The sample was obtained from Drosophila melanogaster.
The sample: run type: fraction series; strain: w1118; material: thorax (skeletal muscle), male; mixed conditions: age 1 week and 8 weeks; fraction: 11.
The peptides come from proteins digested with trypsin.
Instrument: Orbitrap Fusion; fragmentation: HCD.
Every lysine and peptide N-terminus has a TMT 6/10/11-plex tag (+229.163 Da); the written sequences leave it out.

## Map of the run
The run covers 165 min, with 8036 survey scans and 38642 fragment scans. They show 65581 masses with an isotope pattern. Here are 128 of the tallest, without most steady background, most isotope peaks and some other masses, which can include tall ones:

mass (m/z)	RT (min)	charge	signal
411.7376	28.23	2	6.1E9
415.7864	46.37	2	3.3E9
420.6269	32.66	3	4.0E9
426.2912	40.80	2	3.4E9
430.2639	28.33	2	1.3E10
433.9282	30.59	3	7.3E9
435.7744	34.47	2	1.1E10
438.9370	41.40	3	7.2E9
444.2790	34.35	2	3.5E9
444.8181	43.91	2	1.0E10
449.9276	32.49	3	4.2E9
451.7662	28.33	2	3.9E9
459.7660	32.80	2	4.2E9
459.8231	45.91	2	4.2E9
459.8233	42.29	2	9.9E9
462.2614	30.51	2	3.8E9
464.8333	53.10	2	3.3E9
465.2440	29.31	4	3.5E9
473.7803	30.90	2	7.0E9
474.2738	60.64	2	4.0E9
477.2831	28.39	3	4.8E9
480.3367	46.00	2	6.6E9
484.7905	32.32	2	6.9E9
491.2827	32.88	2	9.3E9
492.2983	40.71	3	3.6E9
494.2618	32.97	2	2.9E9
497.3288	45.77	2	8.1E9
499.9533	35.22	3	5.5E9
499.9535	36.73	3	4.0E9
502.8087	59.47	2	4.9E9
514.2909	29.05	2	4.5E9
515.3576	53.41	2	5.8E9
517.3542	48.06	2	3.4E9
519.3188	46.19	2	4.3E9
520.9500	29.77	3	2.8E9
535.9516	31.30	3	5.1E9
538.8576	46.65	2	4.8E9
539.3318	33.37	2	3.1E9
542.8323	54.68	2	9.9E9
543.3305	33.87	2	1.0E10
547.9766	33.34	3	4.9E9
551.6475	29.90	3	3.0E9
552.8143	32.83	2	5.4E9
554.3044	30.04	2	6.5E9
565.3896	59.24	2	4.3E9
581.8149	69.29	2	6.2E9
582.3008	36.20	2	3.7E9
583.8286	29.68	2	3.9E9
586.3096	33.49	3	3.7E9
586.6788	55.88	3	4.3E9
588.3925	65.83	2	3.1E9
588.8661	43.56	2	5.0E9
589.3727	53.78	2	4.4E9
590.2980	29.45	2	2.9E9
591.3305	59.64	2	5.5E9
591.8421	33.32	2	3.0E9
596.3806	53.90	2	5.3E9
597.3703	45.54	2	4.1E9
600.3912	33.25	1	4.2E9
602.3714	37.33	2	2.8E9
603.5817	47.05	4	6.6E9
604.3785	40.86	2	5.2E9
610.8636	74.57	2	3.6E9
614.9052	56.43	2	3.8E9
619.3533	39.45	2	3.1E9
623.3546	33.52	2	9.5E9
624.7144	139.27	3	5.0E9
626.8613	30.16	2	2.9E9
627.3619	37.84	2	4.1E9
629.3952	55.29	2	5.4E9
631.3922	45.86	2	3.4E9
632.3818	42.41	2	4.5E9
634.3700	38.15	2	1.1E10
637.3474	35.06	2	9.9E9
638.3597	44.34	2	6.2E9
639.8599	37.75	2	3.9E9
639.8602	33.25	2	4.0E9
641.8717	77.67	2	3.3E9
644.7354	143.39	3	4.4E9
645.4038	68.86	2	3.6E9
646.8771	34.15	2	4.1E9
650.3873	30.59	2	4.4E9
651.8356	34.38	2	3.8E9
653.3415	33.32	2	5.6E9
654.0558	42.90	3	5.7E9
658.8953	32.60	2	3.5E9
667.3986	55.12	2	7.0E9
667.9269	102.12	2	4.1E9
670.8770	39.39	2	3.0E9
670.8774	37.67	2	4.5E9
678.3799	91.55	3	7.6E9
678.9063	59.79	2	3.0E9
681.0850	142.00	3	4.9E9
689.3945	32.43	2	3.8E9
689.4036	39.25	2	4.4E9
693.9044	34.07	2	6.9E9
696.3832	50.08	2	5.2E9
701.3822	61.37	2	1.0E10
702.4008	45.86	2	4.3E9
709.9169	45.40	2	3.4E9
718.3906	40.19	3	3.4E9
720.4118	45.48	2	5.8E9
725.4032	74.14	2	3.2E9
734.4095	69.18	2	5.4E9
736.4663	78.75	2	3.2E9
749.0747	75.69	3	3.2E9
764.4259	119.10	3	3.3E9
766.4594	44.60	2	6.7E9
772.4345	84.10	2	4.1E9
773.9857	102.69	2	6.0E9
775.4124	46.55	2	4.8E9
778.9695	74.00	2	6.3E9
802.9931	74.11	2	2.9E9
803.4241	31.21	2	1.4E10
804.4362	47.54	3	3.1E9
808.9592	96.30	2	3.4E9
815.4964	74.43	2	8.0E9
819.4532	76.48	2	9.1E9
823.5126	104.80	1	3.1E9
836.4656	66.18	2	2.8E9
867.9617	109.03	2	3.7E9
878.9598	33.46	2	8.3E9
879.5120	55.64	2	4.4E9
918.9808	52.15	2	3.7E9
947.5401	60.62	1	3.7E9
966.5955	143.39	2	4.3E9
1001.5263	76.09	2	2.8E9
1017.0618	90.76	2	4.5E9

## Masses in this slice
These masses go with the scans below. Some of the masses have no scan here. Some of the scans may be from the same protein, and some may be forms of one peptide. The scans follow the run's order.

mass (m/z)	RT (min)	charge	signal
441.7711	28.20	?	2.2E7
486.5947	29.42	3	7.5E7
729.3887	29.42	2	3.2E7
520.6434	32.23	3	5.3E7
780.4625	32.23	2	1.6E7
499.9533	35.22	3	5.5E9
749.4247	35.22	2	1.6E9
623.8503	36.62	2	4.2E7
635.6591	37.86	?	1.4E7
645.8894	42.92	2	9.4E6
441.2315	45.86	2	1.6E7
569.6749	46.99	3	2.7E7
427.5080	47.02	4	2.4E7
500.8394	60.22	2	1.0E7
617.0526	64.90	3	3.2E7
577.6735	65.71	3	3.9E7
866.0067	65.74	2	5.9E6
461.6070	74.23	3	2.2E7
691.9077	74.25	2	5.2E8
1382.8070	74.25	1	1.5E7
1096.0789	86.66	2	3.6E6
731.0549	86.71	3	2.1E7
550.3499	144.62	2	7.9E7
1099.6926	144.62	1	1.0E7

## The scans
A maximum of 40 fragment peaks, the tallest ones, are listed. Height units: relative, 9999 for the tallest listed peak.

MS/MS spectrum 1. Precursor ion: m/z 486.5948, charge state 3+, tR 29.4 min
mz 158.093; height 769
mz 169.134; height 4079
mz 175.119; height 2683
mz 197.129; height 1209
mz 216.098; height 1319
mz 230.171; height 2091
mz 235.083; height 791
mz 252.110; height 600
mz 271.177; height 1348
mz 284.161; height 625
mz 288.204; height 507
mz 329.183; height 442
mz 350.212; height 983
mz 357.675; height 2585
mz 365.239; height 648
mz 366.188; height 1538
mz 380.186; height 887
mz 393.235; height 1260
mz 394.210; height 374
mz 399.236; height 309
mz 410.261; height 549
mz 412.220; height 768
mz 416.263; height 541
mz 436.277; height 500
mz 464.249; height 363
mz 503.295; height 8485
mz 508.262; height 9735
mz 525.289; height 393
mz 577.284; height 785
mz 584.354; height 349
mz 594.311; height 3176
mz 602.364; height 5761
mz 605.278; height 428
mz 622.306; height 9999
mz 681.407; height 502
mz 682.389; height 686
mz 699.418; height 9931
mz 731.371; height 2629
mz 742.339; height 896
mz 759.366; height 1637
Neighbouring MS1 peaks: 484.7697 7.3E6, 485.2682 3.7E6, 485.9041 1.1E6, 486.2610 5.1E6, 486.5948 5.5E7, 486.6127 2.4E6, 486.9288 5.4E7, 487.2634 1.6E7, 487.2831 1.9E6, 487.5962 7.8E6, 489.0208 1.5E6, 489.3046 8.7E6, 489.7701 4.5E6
Explained peaks: 158.09 (y1-NH3); 169.13 (internal PV-CO); 175.12 (y1); 197.13 (internal PV); 216.10 (internal SQ); 230.17 (tag ion); 252.11 (internal NH); 271.18 (y2-NH3); 284.16 (internal PVS); 288.20 (y2); 329.18 (internal SQL); 350.21 (y6^2+); 365.24 (a1); 380.19 (b4^2+); 393.24 (b1); 399.24 (y3-NH3); 412.22 (internal PVSQ); 416.26 (y3); 503.30 (y4); 508.26 (b2); 577.28 (b8-NH3^2+); 584.35 (y5-H2O); 594.31 (a3); 602.36 (y5); 605.28 (b3-NH3); 622.31 (b3); 681.41 (y6-H2O); 682.39 (y6-NH3); 699.42 (y6); 731.37 (a4); 742.34 (b4-NH3); 759.37 (b4)
Ranking:
1) YDNHPVSQLR | 99%
Protein: LD03592p (Snap29, Q9W1I8)

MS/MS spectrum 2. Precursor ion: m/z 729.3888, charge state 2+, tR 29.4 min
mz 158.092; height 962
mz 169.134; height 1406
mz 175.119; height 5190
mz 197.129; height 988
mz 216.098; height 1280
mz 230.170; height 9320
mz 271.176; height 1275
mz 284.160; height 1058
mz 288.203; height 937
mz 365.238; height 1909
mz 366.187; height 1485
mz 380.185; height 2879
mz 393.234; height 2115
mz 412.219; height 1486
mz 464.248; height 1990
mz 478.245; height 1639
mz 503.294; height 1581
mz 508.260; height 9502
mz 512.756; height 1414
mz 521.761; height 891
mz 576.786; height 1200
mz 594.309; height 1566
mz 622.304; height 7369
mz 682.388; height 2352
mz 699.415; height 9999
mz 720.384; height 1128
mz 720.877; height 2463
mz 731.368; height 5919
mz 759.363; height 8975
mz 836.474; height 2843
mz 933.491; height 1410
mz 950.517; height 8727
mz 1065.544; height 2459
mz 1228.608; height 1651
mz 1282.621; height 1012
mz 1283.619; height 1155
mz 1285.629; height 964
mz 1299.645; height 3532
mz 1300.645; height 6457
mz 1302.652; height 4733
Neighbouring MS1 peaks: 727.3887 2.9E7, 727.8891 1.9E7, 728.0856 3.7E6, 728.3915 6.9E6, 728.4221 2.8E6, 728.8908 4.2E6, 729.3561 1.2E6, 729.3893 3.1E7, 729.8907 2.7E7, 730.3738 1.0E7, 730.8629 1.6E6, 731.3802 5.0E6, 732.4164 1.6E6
The same neutral mass as scan 1, at another charge and at about the same time. The peaks in common include scan 1's b1, b2, b3, b4, y1, y2, y4 and y6.
Explained peaks: 158.09 (y1-NH3); 169.13 (internal PV-CO); 175.12 (y1); 197.13 (internal PV); 216.10 (internal SQ); 230.17 (tag ion); 271.18 (y2-NH3); 284.16 (internal PVS); 288.20 (y2); 365.24 (a1); 393.23 (b1); 412.22 (internal PVSQ); 478.25 (b6^2+); 503.29 (y4); 508.26 (b2); 512.76 (b7-H2O^2+); 521.76 (b7^2+); 576.79 (b8-H2O^2+); 594.31 (a3); 622.30 (b3); 682.39 (y6-NH3); 699.42 (y6); 720.38 (precursor-H2O^2+); 720.88 (precursor-NH3^2+); 731.37 (a4); 759.36 (b4); 836.47 (y7); 933.49 (y8-NH3); 950.52 (y8); 1065.54 (y9)
Ranking:
1) YDNHPVSQLR | 99%
Protein: LD03592p (Snap29, Q9W1I8)

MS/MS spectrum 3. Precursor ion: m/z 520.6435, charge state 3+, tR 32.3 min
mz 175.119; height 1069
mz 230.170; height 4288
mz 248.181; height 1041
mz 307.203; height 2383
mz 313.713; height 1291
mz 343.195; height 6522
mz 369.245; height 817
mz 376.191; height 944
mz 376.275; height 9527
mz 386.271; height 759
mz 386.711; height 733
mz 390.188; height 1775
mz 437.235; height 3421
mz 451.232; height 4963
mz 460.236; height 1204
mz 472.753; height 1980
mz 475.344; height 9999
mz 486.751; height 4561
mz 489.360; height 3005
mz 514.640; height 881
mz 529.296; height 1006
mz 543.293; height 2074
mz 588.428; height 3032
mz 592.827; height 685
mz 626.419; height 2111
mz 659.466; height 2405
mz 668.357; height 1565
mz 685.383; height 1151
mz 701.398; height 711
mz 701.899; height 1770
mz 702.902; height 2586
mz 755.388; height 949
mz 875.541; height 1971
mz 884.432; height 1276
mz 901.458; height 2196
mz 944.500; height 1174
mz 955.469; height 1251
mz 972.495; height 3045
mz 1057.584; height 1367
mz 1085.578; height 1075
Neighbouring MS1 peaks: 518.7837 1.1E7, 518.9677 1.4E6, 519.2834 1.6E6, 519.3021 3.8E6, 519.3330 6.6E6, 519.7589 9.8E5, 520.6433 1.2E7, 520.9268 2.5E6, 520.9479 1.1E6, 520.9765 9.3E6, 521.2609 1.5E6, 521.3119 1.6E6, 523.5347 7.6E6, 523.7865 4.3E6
Explained peaks: 230.17 (tag ion); 343.20 (b4^2+); 376.28 (y1); 386.27 (b1); 386.71 (b5^2+); 451.23 (b6^2+); 475.34 (y2); 486.75 (b7^2+); 514.64 (precursor-H2O^3+); 543.29 (b8^2+); 588.43 (y3); 592.83 (b9^2+); 659.47 (y4); 668.36 (b4-NH3); 685.38 (b4); 755.39 (b5-NH3); 875.54 (y6); 884.43 (b6-NH3); 901.46 (b6); 944.50 (a7); 955.47 (b7-NH3); 972.50 (b7); 1057.58 (a8); 1085.58 (b8)
Ranking:
1) RPSDSEAIVK | 99%
Protein: Uncharacterized protein, isoform A (Dmel\CG12105, Q9W0C9)

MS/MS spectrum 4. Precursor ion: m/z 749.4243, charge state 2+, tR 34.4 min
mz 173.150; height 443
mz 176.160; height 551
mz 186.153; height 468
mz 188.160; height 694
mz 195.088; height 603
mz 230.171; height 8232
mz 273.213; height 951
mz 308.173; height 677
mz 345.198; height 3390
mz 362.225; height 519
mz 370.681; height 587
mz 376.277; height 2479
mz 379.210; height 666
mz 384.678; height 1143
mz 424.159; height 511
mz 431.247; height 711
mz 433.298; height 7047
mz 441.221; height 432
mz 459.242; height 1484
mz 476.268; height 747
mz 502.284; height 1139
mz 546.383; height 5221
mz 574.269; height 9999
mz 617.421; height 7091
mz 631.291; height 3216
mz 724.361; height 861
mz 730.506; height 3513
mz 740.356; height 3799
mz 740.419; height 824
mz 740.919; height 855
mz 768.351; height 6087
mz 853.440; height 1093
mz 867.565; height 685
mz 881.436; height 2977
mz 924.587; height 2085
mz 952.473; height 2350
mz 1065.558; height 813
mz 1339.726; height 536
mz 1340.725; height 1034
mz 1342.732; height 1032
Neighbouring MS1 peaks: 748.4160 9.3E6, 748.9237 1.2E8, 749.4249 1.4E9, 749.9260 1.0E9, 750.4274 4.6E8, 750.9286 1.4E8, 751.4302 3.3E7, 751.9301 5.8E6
Explained peaks: 195.09 (internal GH); 230.17 (tag ion); 308.17 (internal GHL); 345.20 (b1); 376.28 (y1); 379.21 (internal GHLA); 384.68 (b5^2+); 424.16 (internal NDGH); 431.25 (a2); 433.30 (y2); 441.22 (b6^2+); 459.24 (b2); 546.38 (y3); 574.27 (b3); 617.42 (y4); 631.29 (b4); 730.51 (y5); 740.36 (a5); 740.42 (precursor-H2O^2+); 740.92 (precursor-NH3^2+); 768.35 (b5); 853.44 (a6); 867.57 (y6); 881.44 (b6); 924.59 (y7); 952.47 (b7); 1065.56 (b8)
Ranking:
1) DNDGHLALGK | 99%
Protein: Glutathione S-transferase S1 (GstS1, P41043)

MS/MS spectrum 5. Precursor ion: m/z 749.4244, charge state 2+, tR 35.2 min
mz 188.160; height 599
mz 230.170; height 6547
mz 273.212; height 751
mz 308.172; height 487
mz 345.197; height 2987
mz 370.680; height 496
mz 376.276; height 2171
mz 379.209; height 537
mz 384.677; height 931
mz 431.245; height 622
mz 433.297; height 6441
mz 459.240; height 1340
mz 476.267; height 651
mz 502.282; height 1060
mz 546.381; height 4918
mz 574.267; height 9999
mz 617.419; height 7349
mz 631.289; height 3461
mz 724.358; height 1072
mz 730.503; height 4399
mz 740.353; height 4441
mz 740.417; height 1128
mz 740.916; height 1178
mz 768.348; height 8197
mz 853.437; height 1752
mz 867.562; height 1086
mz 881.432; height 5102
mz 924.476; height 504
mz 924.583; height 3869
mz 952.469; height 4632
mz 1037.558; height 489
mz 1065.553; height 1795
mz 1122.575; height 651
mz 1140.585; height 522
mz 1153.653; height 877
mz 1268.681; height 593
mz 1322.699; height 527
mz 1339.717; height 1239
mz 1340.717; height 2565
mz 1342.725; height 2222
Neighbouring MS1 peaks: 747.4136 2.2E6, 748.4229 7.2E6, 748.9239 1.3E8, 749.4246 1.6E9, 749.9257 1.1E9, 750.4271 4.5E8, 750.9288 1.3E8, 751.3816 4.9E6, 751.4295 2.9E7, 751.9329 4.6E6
Same precursor as scan 4. The peaks in common include that scan's b8, y1, y2, y3, y4, y5, y6 and y7.
Explained peaks: 230.17 (tag ion); 308.17 (internal GHL); 345.20 (b1); 376.28 (y1); 379.21 (internal GHLA); 384.68 (b5^2+); 431.25 (a2); 433.30 (y2); 459.24 (b2); 546.38 (y3); 574.27 (b3); 617.42 (y4); 631.29 (b4); 730.50 (y5); 740.35 (a5); 740.42 (precursor-H2O^2+); 740.92 (precursor-NH3^2+); 768.35 (b5); 853.44 (a6); 867.56 (y6); 881.43 (b6); 924.48 (a7); 924.58 (y7); 952.47 (b7); 1037.56 (a8); 1065.55 (b8); 1122.58 (b9); 1153.65 (y9)
Ranking:
1) DNDGHLALGK | 99%
Protein: Glutathione S-transferase S1 (GstS1, P41043)

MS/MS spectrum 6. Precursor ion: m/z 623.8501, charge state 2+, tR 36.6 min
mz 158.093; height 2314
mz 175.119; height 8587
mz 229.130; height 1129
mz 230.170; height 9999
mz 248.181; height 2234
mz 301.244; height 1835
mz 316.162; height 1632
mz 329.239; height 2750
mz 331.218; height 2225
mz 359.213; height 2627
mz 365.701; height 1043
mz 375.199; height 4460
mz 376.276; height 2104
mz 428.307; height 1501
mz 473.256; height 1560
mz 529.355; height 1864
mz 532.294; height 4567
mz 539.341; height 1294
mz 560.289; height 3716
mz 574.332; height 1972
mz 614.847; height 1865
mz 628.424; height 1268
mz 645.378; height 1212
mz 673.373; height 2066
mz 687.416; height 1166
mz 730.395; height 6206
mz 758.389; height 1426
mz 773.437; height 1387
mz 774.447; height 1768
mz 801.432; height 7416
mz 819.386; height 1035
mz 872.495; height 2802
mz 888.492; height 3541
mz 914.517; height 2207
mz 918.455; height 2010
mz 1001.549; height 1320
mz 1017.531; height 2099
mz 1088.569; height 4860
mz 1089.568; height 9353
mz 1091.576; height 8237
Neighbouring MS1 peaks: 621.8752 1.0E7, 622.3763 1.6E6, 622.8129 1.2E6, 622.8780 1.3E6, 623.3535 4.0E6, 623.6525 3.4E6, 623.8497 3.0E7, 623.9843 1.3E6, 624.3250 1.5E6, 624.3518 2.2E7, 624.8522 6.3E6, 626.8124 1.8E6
Explained peaks: 158.09 (y1-NH3); 175.12 (y1); 229.13 (y2-NH3); 230.17 (tag ion); 316.16 (y3-NH3); 331.22 (a1); 359.21 (b1); 473.26 (b2); 532.29 (a3); 560.29 (b3); 574.33 (y6); 614.85 (precursor-H2O^2+); 645.38 (a4); 673.37 (b4); 687.42 (y7); 730.40 (b5); 773.44 (a6); 774.45 (y8); 801.43 (b6); 888.49 (y9); 914.52 (b7); 1001.55 (b8)
Ranking:
1) ENSIGALSAR | 99%
Protein: Uncharacterized protein, isoform A (Dmel\CG10226, Q9VRW2)

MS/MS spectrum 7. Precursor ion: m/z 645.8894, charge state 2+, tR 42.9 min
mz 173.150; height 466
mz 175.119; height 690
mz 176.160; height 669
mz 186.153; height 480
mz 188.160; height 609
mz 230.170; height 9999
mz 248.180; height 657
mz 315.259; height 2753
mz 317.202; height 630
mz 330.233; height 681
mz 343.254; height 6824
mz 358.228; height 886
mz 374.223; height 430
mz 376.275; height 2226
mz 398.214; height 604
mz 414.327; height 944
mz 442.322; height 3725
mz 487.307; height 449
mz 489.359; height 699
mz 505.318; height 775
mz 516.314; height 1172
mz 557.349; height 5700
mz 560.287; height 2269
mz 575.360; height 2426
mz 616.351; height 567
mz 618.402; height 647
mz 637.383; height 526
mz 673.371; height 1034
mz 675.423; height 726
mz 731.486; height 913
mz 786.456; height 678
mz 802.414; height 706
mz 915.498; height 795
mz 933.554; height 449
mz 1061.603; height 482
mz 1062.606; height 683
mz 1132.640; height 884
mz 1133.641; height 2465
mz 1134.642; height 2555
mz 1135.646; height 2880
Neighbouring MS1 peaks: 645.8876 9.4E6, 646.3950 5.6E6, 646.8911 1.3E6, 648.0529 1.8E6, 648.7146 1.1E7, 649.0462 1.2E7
Explained peaks: 230.17 (tag ion); 330.23 (a1); 358.23 (b1); 376.28 (y1); 487.31 (y2-H2O); 505.32 (y2); 560.29 (b3); 618.40 (y3); 673.37 (b4); 731.49 (y4); 786.46 (b5); 915.50 (b6)
Ranking:
1) QSDLLEK | 99%
Protein: RE12073p (Trabd, Q9VG01)

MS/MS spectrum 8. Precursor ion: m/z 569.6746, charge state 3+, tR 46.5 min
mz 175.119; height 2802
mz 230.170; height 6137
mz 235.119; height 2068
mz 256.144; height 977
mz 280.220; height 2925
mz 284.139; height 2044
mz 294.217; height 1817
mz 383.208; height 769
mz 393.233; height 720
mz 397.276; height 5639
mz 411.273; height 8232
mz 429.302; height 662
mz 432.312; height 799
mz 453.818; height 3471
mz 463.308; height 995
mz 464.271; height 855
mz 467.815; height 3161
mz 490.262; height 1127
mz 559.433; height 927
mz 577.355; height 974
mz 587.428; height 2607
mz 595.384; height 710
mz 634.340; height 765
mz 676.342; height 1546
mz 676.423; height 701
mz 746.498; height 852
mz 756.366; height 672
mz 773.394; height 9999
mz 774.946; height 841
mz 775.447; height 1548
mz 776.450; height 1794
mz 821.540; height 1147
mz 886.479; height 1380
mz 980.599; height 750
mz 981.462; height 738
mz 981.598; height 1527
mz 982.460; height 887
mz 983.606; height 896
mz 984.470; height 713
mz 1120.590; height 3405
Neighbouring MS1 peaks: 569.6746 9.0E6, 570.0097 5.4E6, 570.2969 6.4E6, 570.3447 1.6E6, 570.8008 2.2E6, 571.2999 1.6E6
Explained peaks: 175.12 (y1); 230.17 (tag ion); 235.12 (internal PH); 256.14 (internal PW-CO); 284.14 (internal PW); 294.22 (b1^2+); 383.21 (internal PWV); 411.27 (b3^2+); 467.82 (b4^2+); 490.26 (y4); 559.43 (a1); 587.43 (b1); 676.34 (y5); 756.37 (y6-NH3); 773.39 (y6); 821.54 (b3); 886.48 (y7); 1120.59 (y9)
Ranking:
1) KPHLPWVSER | 99%
Protein: Paramyosin, short form (Prm, P35416)

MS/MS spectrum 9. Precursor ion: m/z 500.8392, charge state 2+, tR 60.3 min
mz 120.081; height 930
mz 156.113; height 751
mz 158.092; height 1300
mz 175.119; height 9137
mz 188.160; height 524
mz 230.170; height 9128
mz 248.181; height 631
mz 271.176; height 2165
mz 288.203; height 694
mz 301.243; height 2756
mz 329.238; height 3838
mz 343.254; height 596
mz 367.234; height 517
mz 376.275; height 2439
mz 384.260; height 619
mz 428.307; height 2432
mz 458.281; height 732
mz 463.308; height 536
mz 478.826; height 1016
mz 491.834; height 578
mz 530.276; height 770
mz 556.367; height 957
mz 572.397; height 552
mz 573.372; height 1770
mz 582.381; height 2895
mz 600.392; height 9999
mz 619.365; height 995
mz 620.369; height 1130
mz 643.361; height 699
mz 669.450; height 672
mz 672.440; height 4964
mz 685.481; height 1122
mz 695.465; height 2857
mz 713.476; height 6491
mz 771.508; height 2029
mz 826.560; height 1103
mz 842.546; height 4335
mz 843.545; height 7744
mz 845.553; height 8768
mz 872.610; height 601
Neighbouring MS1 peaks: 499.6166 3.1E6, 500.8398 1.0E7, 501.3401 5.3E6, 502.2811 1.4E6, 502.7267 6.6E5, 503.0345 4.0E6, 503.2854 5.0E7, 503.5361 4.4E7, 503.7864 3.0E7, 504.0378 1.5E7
Explained peaks: 158.09 (y1-NH3); 175.12 (y1); 230.17 (tag ion); 271.18 (y2-NH3); 288.20 (y2); 301.24 (a1); 329.24 (b1); 384.26 (y3-NH3); 428.31 (b2); 491.83 (precursor-H2O^2+); 572.40 (a4); 573.37 (y5); 582.38 (b4-H2O); 600.39 (b4); 672.44 (y6); 685.48 (a5); 695.47 (b5-H2O); 713.48 (b5); 826.56 (b6)
Ranking:
1) VVATLIR | 98%
Protein: Neurobeachin (rg, Q9W4E2)

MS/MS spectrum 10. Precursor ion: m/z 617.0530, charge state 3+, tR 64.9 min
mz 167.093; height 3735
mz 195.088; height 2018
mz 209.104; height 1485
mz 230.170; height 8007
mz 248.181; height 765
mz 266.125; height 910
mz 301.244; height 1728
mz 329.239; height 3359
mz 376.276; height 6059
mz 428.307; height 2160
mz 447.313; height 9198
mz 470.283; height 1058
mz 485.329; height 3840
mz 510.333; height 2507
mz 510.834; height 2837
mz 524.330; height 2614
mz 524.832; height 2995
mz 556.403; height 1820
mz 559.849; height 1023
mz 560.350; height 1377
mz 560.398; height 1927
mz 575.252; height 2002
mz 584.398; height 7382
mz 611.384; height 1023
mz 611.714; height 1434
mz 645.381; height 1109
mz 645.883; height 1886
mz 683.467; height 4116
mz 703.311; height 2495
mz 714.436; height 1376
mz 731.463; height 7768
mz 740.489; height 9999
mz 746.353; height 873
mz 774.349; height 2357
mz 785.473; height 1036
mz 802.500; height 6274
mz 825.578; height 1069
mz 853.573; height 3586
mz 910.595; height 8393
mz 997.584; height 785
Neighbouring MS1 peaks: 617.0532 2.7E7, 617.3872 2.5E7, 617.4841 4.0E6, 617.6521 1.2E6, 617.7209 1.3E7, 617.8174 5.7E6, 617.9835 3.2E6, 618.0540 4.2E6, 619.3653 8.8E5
Explained peaks: 167.09 (internal GH-CO); 195.09 (internal GH); 209.10 (internal HA); 230.17 (tag ion); 266.13 (internal GHA); 301.24 (a1); 329.24 (b1); 376.28 (y1); 428.31 (b2); 447.31 (y2); 470.28 (y7^2+); 485.33 (b3); 524.33 (b9^2+); 524.83 (b9^2+ M+1); 556.40 (a4); 559.85 (b10^2+); 560.35 (b10^2+ M+1); 560.40 (y3); 584.40 (b4); 611.38 (precursor-NH3^3+); 611.71 (precursor-NH3^3+ M+1); 645.38 (b12^2+); 683.47 (b5); 714.44 (y5-NH3); 731.46 (y5); 740.49 (b6); 785.47 (y6-NH3); 802.50 (y6); 825.58 (a7); 853.57 (b7); 910.60 (b8)
Ranking:
1) VVGVVGIGHANGIAK | 99%
Protein: RE12073p (Trabd, Q9VG01)

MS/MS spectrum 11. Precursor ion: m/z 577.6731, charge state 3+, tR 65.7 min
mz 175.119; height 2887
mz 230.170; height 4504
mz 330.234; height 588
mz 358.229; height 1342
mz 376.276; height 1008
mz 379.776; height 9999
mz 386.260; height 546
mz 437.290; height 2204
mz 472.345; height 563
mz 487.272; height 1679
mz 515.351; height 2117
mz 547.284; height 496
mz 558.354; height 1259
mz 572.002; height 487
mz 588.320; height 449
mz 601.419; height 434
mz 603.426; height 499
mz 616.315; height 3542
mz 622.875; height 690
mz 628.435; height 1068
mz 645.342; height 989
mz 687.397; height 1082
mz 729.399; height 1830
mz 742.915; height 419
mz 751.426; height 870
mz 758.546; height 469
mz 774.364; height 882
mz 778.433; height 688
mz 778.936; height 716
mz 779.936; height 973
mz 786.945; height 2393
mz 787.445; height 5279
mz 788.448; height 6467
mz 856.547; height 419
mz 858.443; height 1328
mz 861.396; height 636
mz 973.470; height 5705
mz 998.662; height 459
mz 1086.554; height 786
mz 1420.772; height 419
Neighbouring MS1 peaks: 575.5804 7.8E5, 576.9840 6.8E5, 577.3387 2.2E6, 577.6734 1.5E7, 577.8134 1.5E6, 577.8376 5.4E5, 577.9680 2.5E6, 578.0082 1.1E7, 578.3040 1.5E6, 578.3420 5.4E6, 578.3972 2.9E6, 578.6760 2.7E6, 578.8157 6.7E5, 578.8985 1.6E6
Explained peaks: 175.12 (y1); 230.17 (tag ion); 330.23 (a1); 358.23 (b1); 379.78 (y4^2+); 437.29 (y5^2+); 487.27 (b2); 515.35 (y2-NH3); 558.35 (y7^2+); 572.00 (precursor-NH3^3+); 588.32 (a3); 616.32 (b3); 622.88 (y8^2+); 628.44 (y3-NH3); 687.40 (y9^2+); 729.40 (b4); 758.55 (y4); 856.55 (y5-NH3); 858.44 (b5); 973.47 (b6); 1086.55 (b7)
Ranking:
1) QEELEDLIKR | 99%
Protein: Paramyosin, short form (Prm, P35416)

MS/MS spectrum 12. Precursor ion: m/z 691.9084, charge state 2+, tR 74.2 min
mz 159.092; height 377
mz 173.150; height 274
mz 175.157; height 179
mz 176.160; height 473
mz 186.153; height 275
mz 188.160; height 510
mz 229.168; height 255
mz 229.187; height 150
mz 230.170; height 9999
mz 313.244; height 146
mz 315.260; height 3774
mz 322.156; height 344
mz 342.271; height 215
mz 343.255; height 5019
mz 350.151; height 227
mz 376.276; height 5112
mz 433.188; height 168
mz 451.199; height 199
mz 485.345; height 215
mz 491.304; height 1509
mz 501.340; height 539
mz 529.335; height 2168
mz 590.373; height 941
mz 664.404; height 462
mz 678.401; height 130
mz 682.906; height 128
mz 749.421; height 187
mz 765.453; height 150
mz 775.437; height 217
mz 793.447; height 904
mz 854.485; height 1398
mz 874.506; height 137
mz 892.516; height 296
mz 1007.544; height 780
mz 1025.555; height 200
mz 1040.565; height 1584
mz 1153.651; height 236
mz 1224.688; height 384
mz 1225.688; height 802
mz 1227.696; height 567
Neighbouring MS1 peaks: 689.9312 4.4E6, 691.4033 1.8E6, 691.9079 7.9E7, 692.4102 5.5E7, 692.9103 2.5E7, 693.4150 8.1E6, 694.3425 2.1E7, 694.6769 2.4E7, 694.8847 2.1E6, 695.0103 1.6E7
Explained peaks: 159.09 (imm(W)); 230.17 (tag ion); 315.26 (a1); 322.16 (internal WY-CO); 343.26 (b1); 350.15 (internal WY); 376.28 (y1); 433.19 (internal WYT-H2O); 451.20 (internal WYT); 491.30 (y2); 501.34 (a2); 529.34 (b2); 590.37 (y3); 664.40 (a3); 682.91 (precursor-H2O^2+); 765.45 (a4); 775.44 (b4-H2O); 793.45 (b4); 854.49 (y5); 874.51 (b5-H2O); 892.52 (b5); 1007.54 (b6); 1040.57 (y6)
Ranking:
1) IWYTVDK | 98%
Protein: NADH-cytochrome b5 reductase (Dmel\CG5946, X2JGK6)

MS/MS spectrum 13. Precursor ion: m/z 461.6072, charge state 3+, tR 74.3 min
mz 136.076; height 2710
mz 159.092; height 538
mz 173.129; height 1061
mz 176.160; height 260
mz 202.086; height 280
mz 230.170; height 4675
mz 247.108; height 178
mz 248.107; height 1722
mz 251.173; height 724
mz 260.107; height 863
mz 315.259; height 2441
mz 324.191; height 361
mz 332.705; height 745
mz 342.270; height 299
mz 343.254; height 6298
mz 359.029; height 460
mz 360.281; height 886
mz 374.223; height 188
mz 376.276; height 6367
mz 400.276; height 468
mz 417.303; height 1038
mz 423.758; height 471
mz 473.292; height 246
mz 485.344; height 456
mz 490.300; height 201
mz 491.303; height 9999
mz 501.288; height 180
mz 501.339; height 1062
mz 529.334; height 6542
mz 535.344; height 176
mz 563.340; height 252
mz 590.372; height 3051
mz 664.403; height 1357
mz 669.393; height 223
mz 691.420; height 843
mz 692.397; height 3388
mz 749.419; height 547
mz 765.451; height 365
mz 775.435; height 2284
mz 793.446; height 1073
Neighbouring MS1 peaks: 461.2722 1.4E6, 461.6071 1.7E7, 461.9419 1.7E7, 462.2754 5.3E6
The same neutral mass as scan 12, in a different charge state and at about the same time. Shared peaks include that scan's b1, b2, b4, y1, y2 and y3.
Explained peaks: 136.08 (imm(Y)); 159.09 (imm(W)); 230.17 (tag ion); 315.26 (a1); 343.25 (b1); 376.28 (y1); 473.29 (y2-H2O); 491.30 (y2); 501.34 (a2); 529.33 (b2); 590.37 (y3); 664.40 (a3); 691.42 (y4); 692.40 (b3); 765.45 (a4); 775.44 (b4-H2O); 793.45 (b4)
Ranking:
1) IWYTVDK | 99%
Protein: NADH-cytochrome b5 reductase (Dmel\CG5946, X2JGK6)

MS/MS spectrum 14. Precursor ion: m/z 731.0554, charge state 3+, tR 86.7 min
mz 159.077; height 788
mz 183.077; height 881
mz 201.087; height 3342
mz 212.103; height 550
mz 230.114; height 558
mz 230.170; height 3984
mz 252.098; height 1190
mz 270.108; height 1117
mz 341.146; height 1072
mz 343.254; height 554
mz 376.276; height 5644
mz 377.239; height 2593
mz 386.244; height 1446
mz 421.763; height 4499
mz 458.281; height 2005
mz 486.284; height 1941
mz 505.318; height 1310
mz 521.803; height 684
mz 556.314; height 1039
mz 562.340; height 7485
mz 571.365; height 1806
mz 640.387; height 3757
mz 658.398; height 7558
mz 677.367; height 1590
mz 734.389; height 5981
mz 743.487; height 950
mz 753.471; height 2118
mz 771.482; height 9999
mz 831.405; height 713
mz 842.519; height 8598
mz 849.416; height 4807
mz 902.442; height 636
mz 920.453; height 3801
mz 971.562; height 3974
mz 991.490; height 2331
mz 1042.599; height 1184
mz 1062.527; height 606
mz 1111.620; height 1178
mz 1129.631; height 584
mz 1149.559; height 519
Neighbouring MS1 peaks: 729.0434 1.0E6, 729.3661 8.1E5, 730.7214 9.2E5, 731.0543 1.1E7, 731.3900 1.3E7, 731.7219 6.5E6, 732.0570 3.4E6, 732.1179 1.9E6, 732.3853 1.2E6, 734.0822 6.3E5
Explained peaks: 159.08 (internal AS); 183.08 (internal AE-H2O); 201.09 (internal AE); 212.10 (internal ASA-H2O); 230.11 (internal ASA); 230.17 (tag ion); 343.25 (b1); 376.28 (y1); 458.28 (b2); 505.32 (y2); 562.34 (y3); 571.37 (b3); 640.39 (b4-H2O); 658.40 (b4); 677.37 (y4); 734.39 (y5); 743.49 (a5); 753.47 (b5-H2O); 771.48 (b5); 831.41 (y6-H2O); 842.52 (b6); 849.42 (y6); 902.44 (y7-H2O); 920.45 (y7); 971.56 (b7); 991.49 (y8); 1042.60 (b8); 1062.53 (y9); 1111.62 (b9-H2O); 1129.63 (b9); 1149.56 (y10)
Ranking:
1) LDISIAEASAAADGDGEK | 99%
Protein: RE12073p (Trabd, Q9VG01)

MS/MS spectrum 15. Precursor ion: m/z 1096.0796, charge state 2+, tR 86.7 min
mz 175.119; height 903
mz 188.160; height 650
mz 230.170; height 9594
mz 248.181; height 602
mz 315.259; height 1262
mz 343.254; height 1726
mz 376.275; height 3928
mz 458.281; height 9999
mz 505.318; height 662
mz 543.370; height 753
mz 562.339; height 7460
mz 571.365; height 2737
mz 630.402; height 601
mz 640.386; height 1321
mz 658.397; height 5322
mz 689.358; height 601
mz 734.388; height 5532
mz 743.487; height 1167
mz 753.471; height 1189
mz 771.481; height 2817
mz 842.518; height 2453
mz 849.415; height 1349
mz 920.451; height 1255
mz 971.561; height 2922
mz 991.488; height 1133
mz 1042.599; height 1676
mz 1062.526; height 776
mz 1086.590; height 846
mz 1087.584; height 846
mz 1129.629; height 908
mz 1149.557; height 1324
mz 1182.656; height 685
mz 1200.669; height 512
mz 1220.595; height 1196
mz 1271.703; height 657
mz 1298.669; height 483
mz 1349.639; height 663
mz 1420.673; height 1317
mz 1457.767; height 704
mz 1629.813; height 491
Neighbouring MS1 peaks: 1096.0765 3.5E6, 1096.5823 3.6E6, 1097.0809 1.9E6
The same neutral mass as scan 14, at another charge and at about the same time. Shared peaks include scan 14's y2, y3, y5, y6, y7, y8, y9 and y10.
Explained peaks: 230.17 (tag ion); 315.26 (a1); 343.25 (b1); 376.28 (y1); 458.28 (b2); 505.32 (y2); 543.37 (a3); 562.34 (y3); 571.37 (b3); 630.40 (a4); 640.39 (b4-H2O); 658.40 (b4); 734.39 (y5); 743.49 (a5); 753.47 (b5-H2O); 771.48 (b5); 842.52 (b6); 849.42 (y6); 920.45 (y7); 971.56 (b7); 991.49 (y8); 1042.60 (b8); 1062.53 (y9); 1129.63 (b9); 1149.56 (y10); 1182.66 (b10-H2O); 1200.67 (b10); 1220.60 (y11); 1271.70 (b11); 1349.64 (y12); 1420.67 (y13); 1457.77 (b13); 1629.81 (b15)
Ranking:
1) LDISIAEASAAADGDGEK | 99%
Protein: RE12073p (Trabd, Q9VG01)

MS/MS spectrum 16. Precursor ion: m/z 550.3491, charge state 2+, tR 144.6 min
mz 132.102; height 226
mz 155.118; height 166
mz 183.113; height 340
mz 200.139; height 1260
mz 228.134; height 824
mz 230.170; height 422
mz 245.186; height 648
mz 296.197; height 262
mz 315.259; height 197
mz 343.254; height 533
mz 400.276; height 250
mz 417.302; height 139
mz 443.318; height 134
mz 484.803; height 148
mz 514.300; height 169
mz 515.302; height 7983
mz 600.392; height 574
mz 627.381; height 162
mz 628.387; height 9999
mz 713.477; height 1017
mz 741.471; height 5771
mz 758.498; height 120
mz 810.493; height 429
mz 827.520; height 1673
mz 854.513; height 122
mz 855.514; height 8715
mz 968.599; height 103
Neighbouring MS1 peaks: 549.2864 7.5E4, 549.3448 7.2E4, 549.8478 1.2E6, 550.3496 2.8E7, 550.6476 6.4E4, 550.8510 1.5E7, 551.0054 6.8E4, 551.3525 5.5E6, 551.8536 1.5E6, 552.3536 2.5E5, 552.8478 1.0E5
Explained peaks: 132.10 (y1); 200.14 (internal LN-CO); 228.13 (internal LN); 230.17 (tag ion); 245.19 (y2); 315.26 (a1); 343.25 (b1); 400.28 (b2); 515.30 (b3); 600.39 (a4); 628.39 (b4); 713.48 (a5); 741.47 (b5); 827.52 (a6); 855.51 (b6); 968.60 (b7)
Ranking:
1) LGDLLNIL | 99%
Protein: GH10306p (Dmel\CG5577, Q8SXC0)

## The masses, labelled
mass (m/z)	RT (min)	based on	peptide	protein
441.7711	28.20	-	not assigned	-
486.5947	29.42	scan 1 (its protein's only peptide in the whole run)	YDNHPVSQLR	Snap29 (rests on one peptide)
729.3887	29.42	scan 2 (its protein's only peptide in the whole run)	YDNHPVSQLR	Snap29 (rests on one peptide)
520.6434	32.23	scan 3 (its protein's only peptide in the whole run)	RPSDSEAIVK	Uncharacterized protein, isoform A (Q9W0C9) (rests on one peptide)
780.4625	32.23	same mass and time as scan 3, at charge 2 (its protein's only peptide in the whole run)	RPSDSEAIVK	Uncharacterized protein, isoform A (Q9W0C9) (rests on one peptide)
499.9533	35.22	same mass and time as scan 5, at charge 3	DNDGHLALGK	GstS1
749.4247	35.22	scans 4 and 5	DNDGHLALGK	GstS1
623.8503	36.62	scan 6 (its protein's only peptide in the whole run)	ENSIGALSAR	Uncharacterized protein, isoform A (Q9VRW2) (rests on one peptide)
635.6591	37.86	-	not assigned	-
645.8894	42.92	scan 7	QSDLLEK	Trabd
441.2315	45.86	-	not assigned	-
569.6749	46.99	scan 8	KPHLPWVSER	Prm
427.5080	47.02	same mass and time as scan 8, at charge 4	KPHLPWVSER	Prm
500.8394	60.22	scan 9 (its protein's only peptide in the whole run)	VVATLIR	rg (rests on one peptide)
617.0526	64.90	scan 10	VVGVVGIGHANGIAK	Trabd
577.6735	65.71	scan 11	QEELEDLIKR	Prm
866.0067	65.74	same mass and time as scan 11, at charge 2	QEELEDLIKR	Prm
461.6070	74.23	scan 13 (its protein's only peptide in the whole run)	IWYTVDK	NADH-cytochrome b5 reductase (X2JGK6) (rests on one peptide)
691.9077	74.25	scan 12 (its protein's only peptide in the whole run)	IWYTVDK	NADH-cytochrome b5 reductase (X2JGK6) (rests on one peptide)
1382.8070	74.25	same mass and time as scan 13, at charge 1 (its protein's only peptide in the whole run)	IWYTVDK	NADH-cytochrome b5 reductase (X2JGK6) (rests on one peptide)
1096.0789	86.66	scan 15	LDISIAEASAAADGDGEK	Trabd
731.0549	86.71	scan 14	LDISIAEASAAADGDGEK	Trabd
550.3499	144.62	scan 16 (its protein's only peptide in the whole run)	LGDLLNIL	GH10306p (Q8SXC0) (rests on one peptide)
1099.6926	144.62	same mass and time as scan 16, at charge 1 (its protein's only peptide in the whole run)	LGDLLNIL	GH10306p (Q8SXC0) (rests on one peptide)

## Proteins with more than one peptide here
- Scans 7, 10, 14 and 15: 3 peptides of RE12073p (Trabd, Q9VG01). These scans cover residues 192-209, 410-416 and 464-478 of its 532 residues.
- Scans 8 and 11: 2 peptides of Paramyosin, short form (Prm, P35416). These scans cover residues 48-57 and 134-143 of its 640 residues.